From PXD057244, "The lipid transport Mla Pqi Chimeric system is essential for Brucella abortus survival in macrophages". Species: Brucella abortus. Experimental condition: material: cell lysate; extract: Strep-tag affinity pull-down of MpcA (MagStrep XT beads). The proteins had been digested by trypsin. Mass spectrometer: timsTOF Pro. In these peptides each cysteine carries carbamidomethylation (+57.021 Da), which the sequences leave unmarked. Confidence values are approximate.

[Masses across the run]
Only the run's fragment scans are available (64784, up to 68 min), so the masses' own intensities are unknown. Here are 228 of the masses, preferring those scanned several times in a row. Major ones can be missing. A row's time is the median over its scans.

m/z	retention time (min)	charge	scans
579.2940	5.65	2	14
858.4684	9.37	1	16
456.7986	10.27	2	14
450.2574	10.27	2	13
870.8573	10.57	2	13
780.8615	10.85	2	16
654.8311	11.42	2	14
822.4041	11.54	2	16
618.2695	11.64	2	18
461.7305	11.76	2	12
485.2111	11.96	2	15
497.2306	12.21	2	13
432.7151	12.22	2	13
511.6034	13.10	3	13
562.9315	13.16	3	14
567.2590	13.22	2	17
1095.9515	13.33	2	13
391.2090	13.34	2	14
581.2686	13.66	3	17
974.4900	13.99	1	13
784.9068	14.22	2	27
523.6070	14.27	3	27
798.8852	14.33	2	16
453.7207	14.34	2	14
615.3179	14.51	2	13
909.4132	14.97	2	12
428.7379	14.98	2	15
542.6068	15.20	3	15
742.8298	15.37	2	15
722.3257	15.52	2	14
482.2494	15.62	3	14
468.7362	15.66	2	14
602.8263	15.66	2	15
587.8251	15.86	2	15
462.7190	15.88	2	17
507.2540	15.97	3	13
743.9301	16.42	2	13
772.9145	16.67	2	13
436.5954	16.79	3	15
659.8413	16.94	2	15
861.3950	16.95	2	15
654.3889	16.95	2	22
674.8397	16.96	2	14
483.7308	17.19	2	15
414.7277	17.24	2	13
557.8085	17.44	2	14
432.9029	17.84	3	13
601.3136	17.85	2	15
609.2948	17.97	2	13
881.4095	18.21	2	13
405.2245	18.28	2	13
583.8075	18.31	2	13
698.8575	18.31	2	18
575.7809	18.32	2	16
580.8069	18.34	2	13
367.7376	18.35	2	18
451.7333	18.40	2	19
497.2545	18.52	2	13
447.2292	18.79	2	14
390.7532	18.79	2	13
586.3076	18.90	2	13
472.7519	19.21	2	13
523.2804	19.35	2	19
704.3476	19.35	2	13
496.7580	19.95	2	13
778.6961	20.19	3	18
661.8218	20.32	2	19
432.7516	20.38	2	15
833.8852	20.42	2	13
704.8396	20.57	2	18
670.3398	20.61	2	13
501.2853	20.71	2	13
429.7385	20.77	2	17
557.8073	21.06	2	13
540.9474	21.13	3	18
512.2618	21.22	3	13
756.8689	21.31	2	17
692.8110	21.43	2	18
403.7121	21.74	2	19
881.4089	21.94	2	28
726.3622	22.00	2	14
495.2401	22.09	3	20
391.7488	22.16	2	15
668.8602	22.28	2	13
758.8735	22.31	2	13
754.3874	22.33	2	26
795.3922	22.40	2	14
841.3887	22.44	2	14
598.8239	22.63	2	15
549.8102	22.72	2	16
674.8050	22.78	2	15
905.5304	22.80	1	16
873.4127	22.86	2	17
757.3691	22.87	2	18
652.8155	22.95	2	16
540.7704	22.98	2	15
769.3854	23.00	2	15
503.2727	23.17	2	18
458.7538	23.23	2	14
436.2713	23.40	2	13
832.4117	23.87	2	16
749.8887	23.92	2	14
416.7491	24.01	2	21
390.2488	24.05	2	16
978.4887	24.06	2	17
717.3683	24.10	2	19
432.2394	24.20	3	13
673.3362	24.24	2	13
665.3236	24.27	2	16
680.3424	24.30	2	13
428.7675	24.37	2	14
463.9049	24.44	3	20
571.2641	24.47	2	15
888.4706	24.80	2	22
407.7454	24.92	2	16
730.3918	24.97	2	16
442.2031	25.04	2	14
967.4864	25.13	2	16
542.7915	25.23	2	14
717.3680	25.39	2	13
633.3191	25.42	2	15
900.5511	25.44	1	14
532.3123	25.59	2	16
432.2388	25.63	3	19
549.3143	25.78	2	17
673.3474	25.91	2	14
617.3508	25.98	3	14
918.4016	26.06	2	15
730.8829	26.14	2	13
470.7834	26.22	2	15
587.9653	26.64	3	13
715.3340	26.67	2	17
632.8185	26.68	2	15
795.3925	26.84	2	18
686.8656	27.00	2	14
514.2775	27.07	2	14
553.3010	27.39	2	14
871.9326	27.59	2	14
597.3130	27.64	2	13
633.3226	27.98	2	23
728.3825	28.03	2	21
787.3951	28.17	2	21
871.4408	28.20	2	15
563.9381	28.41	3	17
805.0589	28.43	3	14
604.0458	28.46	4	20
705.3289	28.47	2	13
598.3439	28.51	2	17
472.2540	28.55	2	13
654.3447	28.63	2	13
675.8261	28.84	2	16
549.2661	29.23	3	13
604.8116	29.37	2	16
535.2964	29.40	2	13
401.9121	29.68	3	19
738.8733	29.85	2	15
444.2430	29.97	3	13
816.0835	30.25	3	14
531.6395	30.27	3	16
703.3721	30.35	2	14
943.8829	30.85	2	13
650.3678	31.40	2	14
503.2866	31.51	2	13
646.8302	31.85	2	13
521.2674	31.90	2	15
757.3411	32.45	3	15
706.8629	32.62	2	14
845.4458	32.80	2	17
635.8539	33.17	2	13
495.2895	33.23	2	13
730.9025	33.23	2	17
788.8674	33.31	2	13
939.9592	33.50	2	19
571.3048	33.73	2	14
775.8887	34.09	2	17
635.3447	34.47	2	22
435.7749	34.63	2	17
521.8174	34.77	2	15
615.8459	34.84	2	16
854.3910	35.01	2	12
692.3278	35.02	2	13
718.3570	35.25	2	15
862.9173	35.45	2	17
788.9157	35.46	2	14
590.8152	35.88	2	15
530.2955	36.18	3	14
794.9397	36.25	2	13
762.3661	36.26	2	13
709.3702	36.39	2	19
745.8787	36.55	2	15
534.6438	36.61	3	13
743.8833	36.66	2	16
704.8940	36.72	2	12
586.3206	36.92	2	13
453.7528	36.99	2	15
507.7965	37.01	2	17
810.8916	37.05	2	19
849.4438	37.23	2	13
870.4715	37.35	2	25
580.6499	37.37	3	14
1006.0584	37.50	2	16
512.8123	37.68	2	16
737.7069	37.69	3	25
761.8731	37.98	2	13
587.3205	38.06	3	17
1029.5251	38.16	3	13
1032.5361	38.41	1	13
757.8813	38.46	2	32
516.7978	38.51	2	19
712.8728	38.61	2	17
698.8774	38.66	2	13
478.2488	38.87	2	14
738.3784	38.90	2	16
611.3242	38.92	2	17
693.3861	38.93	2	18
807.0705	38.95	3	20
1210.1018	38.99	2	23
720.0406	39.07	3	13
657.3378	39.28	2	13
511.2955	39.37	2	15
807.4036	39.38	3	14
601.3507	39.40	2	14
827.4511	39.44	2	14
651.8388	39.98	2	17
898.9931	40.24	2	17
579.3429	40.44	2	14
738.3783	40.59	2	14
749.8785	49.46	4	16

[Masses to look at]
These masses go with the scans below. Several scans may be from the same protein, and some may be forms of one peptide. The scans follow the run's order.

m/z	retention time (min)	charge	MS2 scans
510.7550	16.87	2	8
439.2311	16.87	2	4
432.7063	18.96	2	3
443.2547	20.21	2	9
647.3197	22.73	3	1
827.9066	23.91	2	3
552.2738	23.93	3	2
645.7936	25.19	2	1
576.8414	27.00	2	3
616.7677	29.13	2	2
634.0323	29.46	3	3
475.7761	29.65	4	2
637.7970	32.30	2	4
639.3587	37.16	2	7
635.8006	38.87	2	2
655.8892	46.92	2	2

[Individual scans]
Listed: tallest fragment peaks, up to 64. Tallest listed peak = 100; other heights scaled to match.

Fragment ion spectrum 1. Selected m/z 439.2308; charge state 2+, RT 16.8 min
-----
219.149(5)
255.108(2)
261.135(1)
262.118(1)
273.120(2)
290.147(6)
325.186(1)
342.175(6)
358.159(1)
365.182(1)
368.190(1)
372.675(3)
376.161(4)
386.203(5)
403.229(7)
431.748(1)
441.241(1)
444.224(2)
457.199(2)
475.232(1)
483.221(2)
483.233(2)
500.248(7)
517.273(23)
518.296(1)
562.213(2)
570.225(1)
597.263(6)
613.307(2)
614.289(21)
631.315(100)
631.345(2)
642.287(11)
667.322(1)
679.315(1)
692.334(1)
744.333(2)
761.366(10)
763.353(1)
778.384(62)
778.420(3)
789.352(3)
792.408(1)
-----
Interpretation: VFNNIDR (prob. 99%)
Source protein: Acetyl-CoA hydrolase/transferase family protein (BruAb1_1062, Q57D74)
Peak identities: a2 (219.149), int FN (262.118), y2-NH3 (273.120), y2 (290.147), int NNI (342.175), int FNN (376.161), y3-NH3 (386.203), y3 (403.229), b4 (475.232), y4-NH3 (500.248), y4 (517.273), y5-H2O (613.307), y5-NH3 (614.289), y5 (631.315), y6 (778.384)

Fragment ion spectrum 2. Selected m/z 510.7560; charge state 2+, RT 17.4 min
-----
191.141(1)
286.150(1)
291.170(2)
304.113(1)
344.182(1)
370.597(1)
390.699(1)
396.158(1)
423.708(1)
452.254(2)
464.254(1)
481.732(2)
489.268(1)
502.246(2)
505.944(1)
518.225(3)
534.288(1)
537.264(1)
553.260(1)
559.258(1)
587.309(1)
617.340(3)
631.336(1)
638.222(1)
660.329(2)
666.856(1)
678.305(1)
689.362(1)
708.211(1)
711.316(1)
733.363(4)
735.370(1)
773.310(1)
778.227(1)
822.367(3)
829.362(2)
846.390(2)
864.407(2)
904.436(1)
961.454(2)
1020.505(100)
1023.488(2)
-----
Interpretation: RMPFQADR (prob. 90%)
Source protein: Acetyl-CoA hydrolase/transferase family protein (BruAb1_1062, Q57D74)
Peak identities: b7^2 (423.708), precursor-NH3^2 (502.246), b5 (660.329), y6 (733.363), b7-NH3 (829.362), b7 (846.390), y7 (864.407), precursor (1020.505)

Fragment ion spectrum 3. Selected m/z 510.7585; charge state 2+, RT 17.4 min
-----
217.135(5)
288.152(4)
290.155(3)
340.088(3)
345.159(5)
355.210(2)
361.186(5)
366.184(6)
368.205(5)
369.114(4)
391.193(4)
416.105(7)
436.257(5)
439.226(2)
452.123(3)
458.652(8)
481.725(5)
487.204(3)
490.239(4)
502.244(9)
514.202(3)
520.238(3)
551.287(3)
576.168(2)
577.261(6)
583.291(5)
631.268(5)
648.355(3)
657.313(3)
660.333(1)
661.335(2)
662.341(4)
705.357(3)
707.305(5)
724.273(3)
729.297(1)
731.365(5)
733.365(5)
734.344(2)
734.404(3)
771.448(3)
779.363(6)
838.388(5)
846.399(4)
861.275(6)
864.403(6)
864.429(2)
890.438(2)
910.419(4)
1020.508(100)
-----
Same precursor as scan 2 and at about the same time. Recurring here: scan 2's b5, b7, y6 and y7.
Interpretation: RMPFQADR (prob. 98%)
Source protein: Acetyl-CoA hydrolase/transferase family protein (BruAb1_1062, Q57D74)
Peak identities: b2 (288.152), y3 (361.186), b6^2 (366.184), precursor-NH3^2 (502.244), b5 (660.333), b6 (731.365), y6 (733.365), b7 (846.399), y7 (864.403), precursor (1020.508)

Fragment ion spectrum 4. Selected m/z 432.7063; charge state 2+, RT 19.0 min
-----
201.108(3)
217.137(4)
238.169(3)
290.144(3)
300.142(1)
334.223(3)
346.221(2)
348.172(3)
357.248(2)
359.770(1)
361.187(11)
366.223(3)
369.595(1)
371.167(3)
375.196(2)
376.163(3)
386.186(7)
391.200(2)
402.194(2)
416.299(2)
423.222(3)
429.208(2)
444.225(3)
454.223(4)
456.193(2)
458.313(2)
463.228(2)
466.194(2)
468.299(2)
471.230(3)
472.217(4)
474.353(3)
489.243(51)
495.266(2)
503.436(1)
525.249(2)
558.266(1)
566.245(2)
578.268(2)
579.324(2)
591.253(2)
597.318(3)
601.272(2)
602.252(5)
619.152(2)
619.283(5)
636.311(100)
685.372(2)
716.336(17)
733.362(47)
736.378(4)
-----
Interpretation: MPFQADR (prob. 99%)
Source protein: Acetyl-CoA hydrolase/transferase family protein (BruAb1_1062, Q57D74)
Peak identities: a2 (201.108), y2 (290.144), a3 (348.172), y3 (361.187), b3 (376.163), int PFQA (444.225), y4-H2O (471.230), y4-NH3 (472.217), y4 (489.243), y5-NH3 (619.283), y5 (636.311), y6-NH3 (716.336), y6 (733.362)

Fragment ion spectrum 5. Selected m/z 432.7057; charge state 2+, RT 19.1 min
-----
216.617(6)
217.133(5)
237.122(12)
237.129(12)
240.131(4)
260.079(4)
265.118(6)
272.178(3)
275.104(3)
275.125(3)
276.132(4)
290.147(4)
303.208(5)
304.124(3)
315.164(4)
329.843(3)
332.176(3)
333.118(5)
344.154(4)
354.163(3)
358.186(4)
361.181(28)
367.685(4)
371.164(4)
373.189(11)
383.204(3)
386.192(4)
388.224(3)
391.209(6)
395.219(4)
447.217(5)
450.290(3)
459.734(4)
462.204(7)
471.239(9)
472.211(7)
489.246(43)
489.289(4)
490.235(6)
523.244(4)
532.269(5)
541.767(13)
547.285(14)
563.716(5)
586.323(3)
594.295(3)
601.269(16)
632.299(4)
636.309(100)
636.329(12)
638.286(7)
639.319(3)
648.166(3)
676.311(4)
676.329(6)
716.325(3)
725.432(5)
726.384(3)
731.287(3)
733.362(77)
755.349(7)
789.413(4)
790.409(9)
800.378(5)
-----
Same precursor as scan 4 and at about the same time. Recurring here: scan 4's y2, y3, y4, y5 and y6.
Interpretation: MPFQADR (prob. 99%)
Source protein: Acetyl-CoA hydrolase/transferase family protein (BruAb1_1062, Q57D74)
Peak identities: int FQ (276.132), y2 (290.147), y3-NH3 (344.154), y6-H2O^2 (358.186), y3 (361.181), int PFQ (373.189), y4-H2O (471.239), y4-NH3 (472.211), y4 (489.246), y5 (636.309), y6-NH3 (716.325), y6 (733.362)

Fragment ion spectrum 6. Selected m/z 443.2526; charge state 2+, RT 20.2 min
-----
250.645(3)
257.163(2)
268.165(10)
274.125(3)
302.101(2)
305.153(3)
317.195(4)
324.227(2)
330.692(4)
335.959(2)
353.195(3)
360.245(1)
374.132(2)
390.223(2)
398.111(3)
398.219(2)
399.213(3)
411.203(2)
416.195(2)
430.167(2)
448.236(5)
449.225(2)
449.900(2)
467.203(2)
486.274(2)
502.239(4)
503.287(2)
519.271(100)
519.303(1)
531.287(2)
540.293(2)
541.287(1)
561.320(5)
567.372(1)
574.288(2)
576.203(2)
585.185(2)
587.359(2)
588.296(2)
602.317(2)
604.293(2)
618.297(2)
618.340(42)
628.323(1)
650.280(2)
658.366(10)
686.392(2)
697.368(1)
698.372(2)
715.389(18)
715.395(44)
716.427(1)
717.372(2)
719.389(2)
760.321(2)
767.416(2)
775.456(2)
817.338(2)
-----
Interpretation: AVPVAMAAR (prob. 99%)
Source protein: Acetyl-CoA hydrolase/transferase family protein (BruAb1_1062, Q57D74)
Peak identities: b3 (268.165), y3 (317.195), y8-NH3^2 (399.213), y4 (448.236), y5-NH3 (502.239), y5 (519.271), y6 (618.340), y7-NH3 (698.372), y7 (715.389)

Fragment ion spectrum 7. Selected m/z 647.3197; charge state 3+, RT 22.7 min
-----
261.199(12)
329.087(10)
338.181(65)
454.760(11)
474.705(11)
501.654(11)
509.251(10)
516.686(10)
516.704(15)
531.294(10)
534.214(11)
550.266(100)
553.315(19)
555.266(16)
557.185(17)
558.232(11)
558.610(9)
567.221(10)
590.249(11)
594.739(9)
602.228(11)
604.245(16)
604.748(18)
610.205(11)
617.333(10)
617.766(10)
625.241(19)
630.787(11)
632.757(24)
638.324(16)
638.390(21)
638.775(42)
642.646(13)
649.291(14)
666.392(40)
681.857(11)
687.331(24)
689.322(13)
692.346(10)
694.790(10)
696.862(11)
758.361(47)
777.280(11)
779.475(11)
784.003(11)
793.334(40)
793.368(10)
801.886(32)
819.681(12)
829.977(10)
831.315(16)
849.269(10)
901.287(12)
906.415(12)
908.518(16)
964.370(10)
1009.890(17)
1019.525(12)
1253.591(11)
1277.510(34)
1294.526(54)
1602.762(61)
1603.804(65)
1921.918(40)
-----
Interpretation: ERAPVIIENCAHPDYR (prob. 99%)
Source protein: Acetyl-CoA hydrolase/transferase family protein (BruAb1_1062, Q57D74)
Peak identities: y2 (338.181), b8^2 (454.760), y4 (550.266), b5 (553.315), b6 (666.392), y5 (687.331), y6 (758.361), b7 (779.475), b14-NH3^2 (793.368), b14^2 (801.886), b8 (908.518), b14 (1602.762)

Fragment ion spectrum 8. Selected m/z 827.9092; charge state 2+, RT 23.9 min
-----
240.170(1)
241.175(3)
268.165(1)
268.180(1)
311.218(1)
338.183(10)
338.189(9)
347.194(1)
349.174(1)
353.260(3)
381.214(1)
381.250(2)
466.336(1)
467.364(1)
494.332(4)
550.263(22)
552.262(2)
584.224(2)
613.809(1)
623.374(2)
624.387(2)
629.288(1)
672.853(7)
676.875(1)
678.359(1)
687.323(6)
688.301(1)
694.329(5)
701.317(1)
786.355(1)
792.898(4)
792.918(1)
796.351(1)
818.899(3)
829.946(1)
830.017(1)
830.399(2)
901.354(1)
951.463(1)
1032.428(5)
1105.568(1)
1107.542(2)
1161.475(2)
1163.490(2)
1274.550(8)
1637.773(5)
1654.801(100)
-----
Against scan 7, the neutral mass is about 285.13 Da lighter. Recurring here: that scan's y2, y4 and y5. Shifted by that mass: that scan's b6 to 381.250 (b4 here), b7 to 494.332 (b5 here), b8 to 623.374 (b6 here).
Interpretation: APVIIENCAHPDYR (prob. 99%)
Source protein: Acetyl-CoA hydrolase/transferase family protein (BruAb1_1062, Q57D74)
Peak identities: a3 (240.170), b3 (268.165), y2 (338.183), b4 (381.250), a5 (466.336), b5 (494.332), y4 (550.263), b6 (623.374), y5 (687.323), y11^2 (694.329), precursor-H2O^2 (818.899), y7-NH3 (901.354), b9-NH3 (951.463), y8 (1032.428), y9 (1161.475), y10 (1274.550), precursor (1654.801)

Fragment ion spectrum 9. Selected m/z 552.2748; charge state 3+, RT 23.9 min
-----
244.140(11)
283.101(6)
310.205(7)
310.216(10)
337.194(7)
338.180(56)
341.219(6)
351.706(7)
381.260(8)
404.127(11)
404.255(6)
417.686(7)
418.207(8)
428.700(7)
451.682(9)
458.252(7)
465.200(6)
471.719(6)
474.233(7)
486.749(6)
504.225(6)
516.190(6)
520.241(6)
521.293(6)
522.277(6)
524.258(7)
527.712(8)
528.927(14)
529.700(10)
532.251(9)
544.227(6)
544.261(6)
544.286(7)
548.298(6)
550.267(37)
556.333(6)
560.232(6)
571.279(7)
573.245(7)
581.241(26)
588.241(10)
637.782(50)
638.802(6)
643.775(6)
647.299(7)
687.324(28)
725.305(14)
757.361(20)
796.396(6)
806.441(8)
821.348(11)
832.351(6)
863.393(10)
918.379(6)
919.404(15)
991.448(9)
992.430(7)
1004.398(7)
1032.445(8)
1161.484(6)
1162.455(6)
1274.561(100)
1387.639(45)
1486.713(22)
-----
The same neutral mass as scan 8, at another charge and at about the same time. Recurring here: scan 8's y2, y4, y5, y8, y9 and y10.
Interpretation: APVIIENCAHPDYR (prob. 99%)
Source protein: Acetyl-CoA hydrolase/transferase family protein (BruAb1_1062, Q57D74)
Peak identities: y2 (338.180), y4-H2O (532.251), b10-H2O^2 (544.261), y4 (550.267), y9^2 (581.241), y10^2 (637.782), y5 (687.324), y7 (918.379), y8 (1032.445), y9 (1161.484), y10 (1274.561), y11 (1387.639), y12 (1486.713)

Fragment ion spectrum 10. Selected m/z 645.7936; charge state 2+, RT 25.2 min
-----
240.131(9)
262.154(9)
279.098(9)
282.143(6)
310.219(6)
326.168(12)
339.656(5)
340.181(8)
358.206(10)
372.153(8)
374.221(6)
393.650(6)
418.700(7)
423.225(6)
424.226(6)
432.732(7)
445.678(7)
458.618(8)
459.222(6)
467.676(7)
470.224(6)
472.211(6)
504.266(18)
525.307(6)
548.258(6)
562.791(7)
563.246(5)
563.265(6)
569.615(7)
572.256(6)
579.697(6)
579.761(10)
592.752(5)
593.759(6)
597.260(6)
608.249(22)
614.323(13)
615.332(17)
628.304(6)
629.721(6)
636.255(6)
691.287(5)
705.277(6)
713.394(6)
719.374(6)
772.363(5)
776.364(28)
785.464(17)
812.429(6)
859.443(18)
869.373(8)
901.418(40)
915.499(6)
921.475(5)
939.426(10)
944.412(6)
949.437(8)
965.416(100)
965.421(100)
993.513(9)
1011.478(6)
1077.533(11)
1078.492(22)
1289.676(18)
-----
Interpretation: DPIPIM[+15.9949]ACDSR (prob. 99%)
Source protein: Acetyl-CoA hydrolase/transferase family protein (BruAb1_1062, Q57D74)
Peak identities: y2 (262.154), b3 (326.168), b4 (423.225), y10-NH3^2 (579.761), y5 (608.249), y6-CH4SO (691.287), y8-CH4SO (901.418), y8 (965.416), y9 (1078.492)

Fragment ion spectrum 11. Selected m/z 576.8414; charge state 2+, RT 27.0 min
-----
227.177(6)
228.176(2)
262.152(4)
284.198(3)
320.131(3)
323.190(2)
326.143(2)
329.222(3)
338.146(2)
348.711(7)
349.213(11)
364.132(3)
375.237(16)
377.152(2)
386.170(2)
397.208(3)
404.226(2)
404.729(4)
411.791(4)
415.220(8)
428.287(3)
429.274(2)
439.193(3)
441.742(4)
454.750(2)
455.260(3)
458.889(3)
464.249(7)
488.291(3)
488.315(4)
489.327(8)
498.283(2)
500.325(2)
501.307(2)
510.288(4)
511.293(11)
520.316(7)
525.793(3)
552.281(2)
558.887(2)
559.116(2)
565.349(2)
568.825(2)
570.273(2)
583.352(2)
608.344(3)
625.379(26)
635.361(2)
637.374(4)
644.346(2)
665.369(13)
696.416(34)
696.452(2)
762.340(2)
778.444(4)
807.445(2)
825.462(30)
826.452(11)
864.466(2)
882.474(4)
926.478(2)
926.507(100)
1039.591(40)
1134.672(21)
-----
Interpretation: LLTEAHILSR (prob. 99%)
Source protein: Acetyl-CoA hydrolase/transferase family protein (BruAb1_1062, Q57D74)
Peak identities: b2 (227.177), y2 (262.152), int EAH (338.146), y6^2 (348.711), y3 (375.237), y7-H2O^2 (404.226), int LTEA (415.220), int TEAH (439.193), y8-H2O^2 (454.750), y4 (488.315), b5-H2O (510.288), y9-H2O^2 (511.293), y5-NH3 (608.344), y5 (625.379), b6 (665.369), y6 (696.416), b7 (778.444), y7-H2O (807.445), y7 (825.462), y8 (926.507), y9 (1039.591)

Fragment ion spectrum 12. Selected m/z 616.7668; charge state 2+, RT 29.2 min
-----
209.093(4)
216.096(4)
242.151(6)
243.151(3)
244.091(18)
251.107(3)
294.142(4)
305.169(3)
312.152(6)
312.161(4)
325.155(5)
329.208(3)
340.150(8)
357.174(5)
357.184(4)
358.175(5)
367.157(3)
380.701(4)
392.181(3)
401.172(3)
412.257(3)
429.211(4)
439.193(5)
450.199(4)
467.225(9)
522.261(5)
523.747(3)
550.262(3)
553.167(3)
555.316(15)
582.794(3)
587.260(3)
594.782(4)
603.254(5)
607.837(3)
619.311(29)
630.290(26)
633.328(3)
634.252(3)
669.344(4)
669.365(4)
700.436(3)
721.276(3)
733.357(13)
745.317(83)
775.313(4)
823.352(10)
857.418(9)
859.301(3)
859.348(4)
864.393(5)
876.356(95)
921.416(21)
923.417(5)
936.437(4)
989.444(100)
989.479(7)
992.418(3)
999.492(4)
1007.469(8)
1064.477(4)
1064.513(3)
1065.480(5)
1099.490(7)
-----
Interpretation: DQLMDYYER (prob. 99%)
Source protein: Acetyl-CoA hydrolase/transferase family protein (BruAb1_1062, Q57D74)
Peak identities: a2 (216.096), b2 (244.091), b3-NH3 (340.150), b3 (357.174), y3-NH3 (450.199), y3 (467.225), y4 (630.290), y5 (745.317), y6 (876.356), y7 (989.444), y8-H2O (1099.490)
Probable second peptide in the scan: AVAAGMNPM[+15.9949]DLK, 2+, precursor 617.30. Ions: b3 (242.151), y4 (522.261), y5 (619.311), y6 (733.357), y7 (864.393), y8 (921.416)

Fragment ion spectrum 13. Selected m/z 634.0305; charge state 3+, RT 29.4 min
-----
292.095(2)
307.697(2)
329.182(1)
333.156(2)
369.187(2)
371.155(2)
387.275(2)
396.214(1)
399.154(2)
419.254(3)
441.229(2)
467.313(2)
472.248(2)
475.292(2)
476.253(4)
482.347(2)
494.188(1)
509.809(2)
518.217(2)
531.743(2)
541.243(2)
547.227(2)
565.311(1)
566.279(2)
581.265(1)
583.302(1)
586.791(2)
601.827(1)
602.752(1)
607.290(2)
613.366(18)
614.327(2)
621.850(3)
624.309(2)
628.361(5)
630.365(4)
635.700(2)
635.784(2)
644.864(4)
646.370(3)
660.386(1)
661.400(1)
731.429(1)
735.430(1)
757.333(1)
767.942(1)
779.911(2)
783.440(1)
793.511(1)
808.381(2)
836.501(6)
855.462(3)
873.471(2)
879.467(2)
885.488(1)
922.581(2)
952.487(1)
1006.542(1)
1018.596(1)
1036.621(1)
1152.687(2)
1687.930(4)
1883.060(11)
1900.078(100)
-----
Interpretation: LVLRPQEISNHPEVIR (prob. 90%)
Source protein: Acetyl-CoA hydrolase/transferase family protein (BruAb1_1062, Q57D74)
Peak identities: y3 (387.275), b8^2 (475.292), y8^2 (476.253), b4 (482.347), b9-H2O^2 (509.809), y5 (613.366), precursor-NH3^3 (628.361), b7 (836.501), y15-NH3^2 (885.488), b9-H2O (1018.596), b9 (1036.621), y14 (1687.930), precursor (1900.078)

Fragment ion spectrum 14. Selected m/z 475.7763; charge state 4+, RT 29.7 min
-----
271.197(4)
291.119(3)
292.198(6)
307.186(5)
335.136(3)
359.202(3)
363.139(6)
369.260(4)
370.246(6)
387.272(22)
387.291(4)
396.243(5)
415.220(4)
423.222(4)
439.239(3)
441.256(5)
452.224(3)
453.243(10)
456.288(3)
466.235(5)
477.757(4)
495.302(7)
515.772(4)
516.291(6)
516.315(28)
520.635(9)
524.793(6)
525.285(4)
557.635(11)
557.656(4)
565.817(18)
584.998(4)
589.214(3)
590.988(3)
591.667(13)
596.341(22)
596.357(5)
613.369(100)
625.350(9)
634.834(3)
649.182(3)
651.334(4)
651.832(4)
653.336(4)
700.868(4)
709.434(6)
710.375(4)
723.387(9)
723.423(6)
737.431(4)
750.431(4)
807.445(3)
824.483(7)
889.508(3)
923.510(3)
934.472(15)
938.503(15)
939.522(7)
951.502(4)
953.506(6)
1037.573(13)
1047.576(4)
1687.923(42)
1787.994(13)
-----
Same neutral mass as scan 13, in a different charge state and at about the same time. The peaks in common include scan 13's y3, y5 and y14.
Interpretation: LVLRPQEISNHPEVIR (prob. 90%)
Source protein: Acetyl-CoA hydrolase/transferase family protein (BruAb1_1062, Q57D74)
Peak identities: y5^2 (307.186), y3-H2O (369.260), y3-NH3 (370.246), y3 (387.272), int ISNH (452.224), int LRPQ (495.302), y4 (516.315), y15^3 (596.341), y5 (613.369), y12-H2O^2 (700.868), y6 (750.431), y8-NH3 (934.472), y8 (951.502), y14 (1687.923)

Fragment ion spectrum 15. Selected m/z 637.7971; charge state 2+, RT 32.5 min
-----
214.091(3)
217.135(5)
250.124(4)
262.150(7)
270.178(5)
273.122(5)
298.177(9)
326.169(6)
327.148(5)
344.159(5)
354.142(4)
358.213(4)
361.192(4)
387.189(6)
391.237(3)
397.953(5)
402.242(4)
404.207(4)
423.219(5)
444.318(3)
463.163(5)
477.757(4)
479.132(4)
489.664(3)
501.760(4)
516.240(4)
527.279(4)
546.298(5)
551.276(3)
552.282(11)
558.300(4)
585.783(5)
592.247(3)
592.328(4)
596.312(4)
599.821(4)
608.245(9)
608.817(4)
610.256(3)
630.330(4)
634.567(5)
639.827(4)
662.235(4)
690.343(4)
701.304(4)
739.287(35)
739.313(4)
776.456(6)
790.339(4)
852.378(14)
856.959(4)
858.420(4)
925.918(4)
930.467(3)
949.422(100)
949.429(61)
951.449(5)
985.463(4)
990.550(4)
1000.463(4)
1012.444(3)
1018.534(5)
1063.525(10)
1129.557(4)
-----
Compared with scan 10, the neutral mass is about 15.99 Da lighter. Shared peaks include that scan's b3, b4, y2 and y5. Moved by the same mass: scan 10's y8 to 949.422.
Interpretation: DPIPIMACDSR (prob. 99%)
Source protein: Acetyl-CoA hydrolase/transferase family protein (BruAb1_1062, Q57D74)
Peak identities: y2 (262.150), a3 (298.177), b3 (326.169), b4 (423.219), y5 (608.245), y6 (739.287), y7 (852.378), y8 (949.422)

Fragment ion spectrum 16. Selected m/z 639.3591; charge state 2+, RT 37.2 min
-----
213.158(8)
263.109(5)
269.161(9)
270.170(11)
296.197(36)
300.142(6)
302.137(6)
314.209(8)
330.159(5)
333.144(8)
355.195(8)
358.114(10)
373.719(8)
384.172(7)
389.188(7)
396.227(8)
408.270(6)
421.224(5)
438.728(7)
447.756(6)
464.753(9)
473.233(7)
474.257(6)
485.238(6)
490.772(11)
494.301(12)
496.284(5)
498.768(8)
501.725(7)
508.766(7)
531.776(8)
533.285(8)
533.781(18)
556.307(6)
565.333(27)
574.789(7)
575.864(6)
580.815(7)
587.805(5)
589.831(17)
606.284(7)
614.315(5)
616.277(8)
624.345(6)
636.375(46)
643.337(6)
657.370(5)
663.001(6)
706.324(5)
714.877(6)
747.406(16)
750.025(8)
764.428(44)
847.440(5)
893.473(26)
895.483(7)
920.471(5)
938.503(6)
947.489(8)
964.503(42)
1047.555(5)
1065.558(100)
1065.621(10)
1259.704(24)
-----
Interpretation: VITAEQAASFIK (prob. 99%)
Source protein: Acetyl-CoA hydrolase/transferase family protein (BruAb1_1062, Q57D74)
Peak identities: b2 (213.158), b3-H2O (296.197), int TAE (302.137), b3 (314.209), y7-H2O^2 (373.719), y8-NH3^2 (438.728), y4 (494.301), b5-H2O (496.284), y10^2 (533.285), y5 (565.333), y11-H2O^2 (580.815), y11^2 (589.831), b6-H2O (624.345), y6 (636.375), y7-NH3 (747.406), y7 (764.428), y8 (893.473), y9-NH3 (947.489), y9 (964.503), y10-H2O (1047.555), y10 (1065.558)

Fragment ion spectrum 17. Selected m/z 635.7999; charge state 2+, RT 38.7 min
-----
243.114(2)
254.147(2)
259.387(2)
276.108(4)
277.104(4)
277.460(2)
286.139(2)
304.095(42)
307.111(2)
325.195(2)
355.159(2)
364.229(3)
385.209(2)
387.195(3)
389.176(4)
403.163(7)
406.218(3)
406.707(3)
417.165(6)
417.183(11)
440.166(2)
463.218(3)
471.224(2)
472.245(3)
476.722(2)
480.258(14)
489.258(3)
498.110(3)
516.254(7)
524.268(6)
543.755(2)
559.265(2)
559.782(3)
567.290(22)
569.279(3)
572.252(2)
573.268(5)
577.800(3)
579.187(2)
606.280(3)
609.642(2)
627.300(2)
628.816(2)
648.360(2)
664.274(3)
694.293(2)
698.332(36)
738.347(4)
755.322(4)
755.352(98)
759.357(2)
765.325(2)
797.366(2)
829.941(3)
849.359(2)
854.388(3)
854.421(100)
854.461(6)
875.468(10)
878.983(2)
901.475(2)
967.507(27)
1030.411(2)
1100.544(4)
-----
Interpretation: DGMIVGMSGFTR (prob. 99%)
Source protein: Acetyl-CoA hydrolase/transferase family protein (BruAb1_1062, Q57D74)
Peak identities: b3 (304.095), b4 (417.183), y4 (480.258), b5 (516.254), y5 (567.290), y11-H2O^2 (569.279), b6 (573.268), y6 (698.332), y7 (755.352), y8 (854.421), y9 (967.507)

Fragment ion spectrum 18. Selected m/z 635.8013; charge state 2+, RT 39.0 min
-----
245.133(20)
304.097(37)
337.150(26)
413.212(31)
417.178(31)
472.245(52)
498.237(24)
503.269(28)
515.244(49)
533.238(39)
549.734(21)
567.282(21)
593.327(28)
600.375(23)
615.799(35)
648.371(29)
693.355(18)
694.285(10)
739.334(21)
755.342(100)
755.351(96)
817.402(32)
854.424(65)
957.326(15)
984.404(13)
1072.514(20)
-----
Same precursor as scan 17 and at about the same time. Recurring here: that scan's b3, b4, y5, y7 and y8.
Interpretation: DGMIVGMSGFTR (prob. 90%)
Source protein: Acetyl-CoA hydrolase/transferase family protein (BruAb1_1062, Q57D74)
Peak identities: b3 (304.097), b4 (417.178), b5-H2O (498.237), y5 (567.282), y7 (755.351), y8 (854.424)

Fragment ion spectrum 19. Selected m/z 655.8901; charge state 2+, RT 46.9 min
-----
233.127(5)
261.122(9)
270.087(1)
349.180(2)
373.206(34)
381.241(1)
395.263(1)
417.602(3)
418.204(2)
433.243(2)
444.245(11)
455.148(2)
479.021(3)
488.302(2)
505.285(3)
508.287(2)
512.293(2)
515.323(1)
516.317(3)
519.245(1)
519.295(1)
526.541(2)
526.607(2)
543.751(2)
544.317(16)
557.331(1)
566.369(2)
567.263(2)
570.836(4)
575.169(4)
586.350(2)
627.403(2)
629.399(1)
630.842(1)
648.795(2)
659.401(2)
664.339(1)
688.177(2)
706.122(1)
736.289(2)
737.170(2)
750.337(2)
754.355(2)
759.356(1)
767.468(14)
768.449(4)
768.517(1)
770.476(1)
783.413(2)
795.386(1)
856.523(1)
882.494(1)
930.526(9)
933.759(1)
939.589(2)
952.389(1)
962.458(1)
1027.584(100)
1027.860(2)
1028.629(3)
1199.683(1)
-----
Interpretation: IGLPYIPIAPEK (prob. 99%)
Source protein: Acetyl-CoA hydrolase/transferase family protein (BruAb1_1062, Q57D74)
Peak identities: int PY-CO (233.127), int PY (261.122), y3 (373.206), int IPIA (395.263), y4 (444.245), y9-H2O^2 (505.285), a5 (516.317), b5 (544.317), y5 (557.331), y10^2 (570.836), y7 (767.468), y8 (930.526), y9 (1027.584)

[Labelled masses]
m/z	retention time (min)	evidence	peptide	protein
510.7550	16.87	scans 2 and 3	RMPFQADR	Acetyl-CoA hydrolase/transferase family protein (Q57D74)
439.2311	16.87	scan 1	VFNNIDR	Acetyl-CoA hydrolase/transferase family protein (Q57D74)
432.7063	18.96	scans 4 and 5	MPFQADR	Acetyl-CoA hydrolase/transferase family protein (Q57D74)
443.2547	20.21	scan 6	AVPVAMAAR	Acetyl-CoA hydrolase/transferase family protein (Q57D74)
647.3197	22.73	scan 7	ERAPVIIENCAHPDYR	Acetyl-CoA hydrolase/transferase family protein (Q57D74)
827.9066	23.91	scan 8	APVIIENCAHPDYR	Acetyl-CoA hydrolase/transferase family protein (Q57D74)
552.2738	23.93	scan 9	APVIIENCAHPDYR	Acetyl-CoA hydrolase/transferase family protein (Q57D74)
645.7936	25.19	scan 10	DPIPIM[+15.9949]ACDSR	Acetyl-CoA hydrolase/transferase family protein (Q57D74)
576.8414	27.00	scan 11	LLTEAHILSR	Acetyl-CoA hydrolase/transferase family protein (Q57D74)
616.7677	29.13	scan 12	DQLMDYYER	Acetyl-CoA hydrolase/transferase family protein (Q57D74)
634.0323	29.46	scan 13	LVLRPQEISNHPEVIR	Acetyl-CoA hydrolase/transferase family protein (Q57D74)
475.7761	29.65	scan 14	LVLRPQEISNHPEVIR	Acetyl-CoA hydrolase/transferase family protein (Q57D74)
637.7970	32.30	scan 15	DPIPIMACDSR	Acetyl-CoA hydrolase/transferase family protein (Q57D74)
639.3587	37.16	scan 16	VITAEQAASFIK	Acetyl-CoA hydrolase/transferase family protein (Q57D74)
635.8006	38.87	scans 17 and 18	DGMIVGMSGFTR	Acetyl-CoA hydrolase/transferase family protein (Q57D74)
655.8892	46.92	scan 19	IGLPYIPIAPEK	Acetyl-CoA hydrolase/transferase family protein (Q57D74)

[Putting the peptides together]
- Scans 1, 2, 3, 4, 5, 6, 7, 8, 9, 10, 11, 12, 13, 14, 15, 16, 17, 18 and 19: 13 peptides of Acetyl-CoA hydrolase/transferase family protein (BruAb1_1062, Q57D74). These scans cover residues 15-38, 44-52, 75-92, 188-210, 321-327, 332-347 and 442-466 of its 496 residues.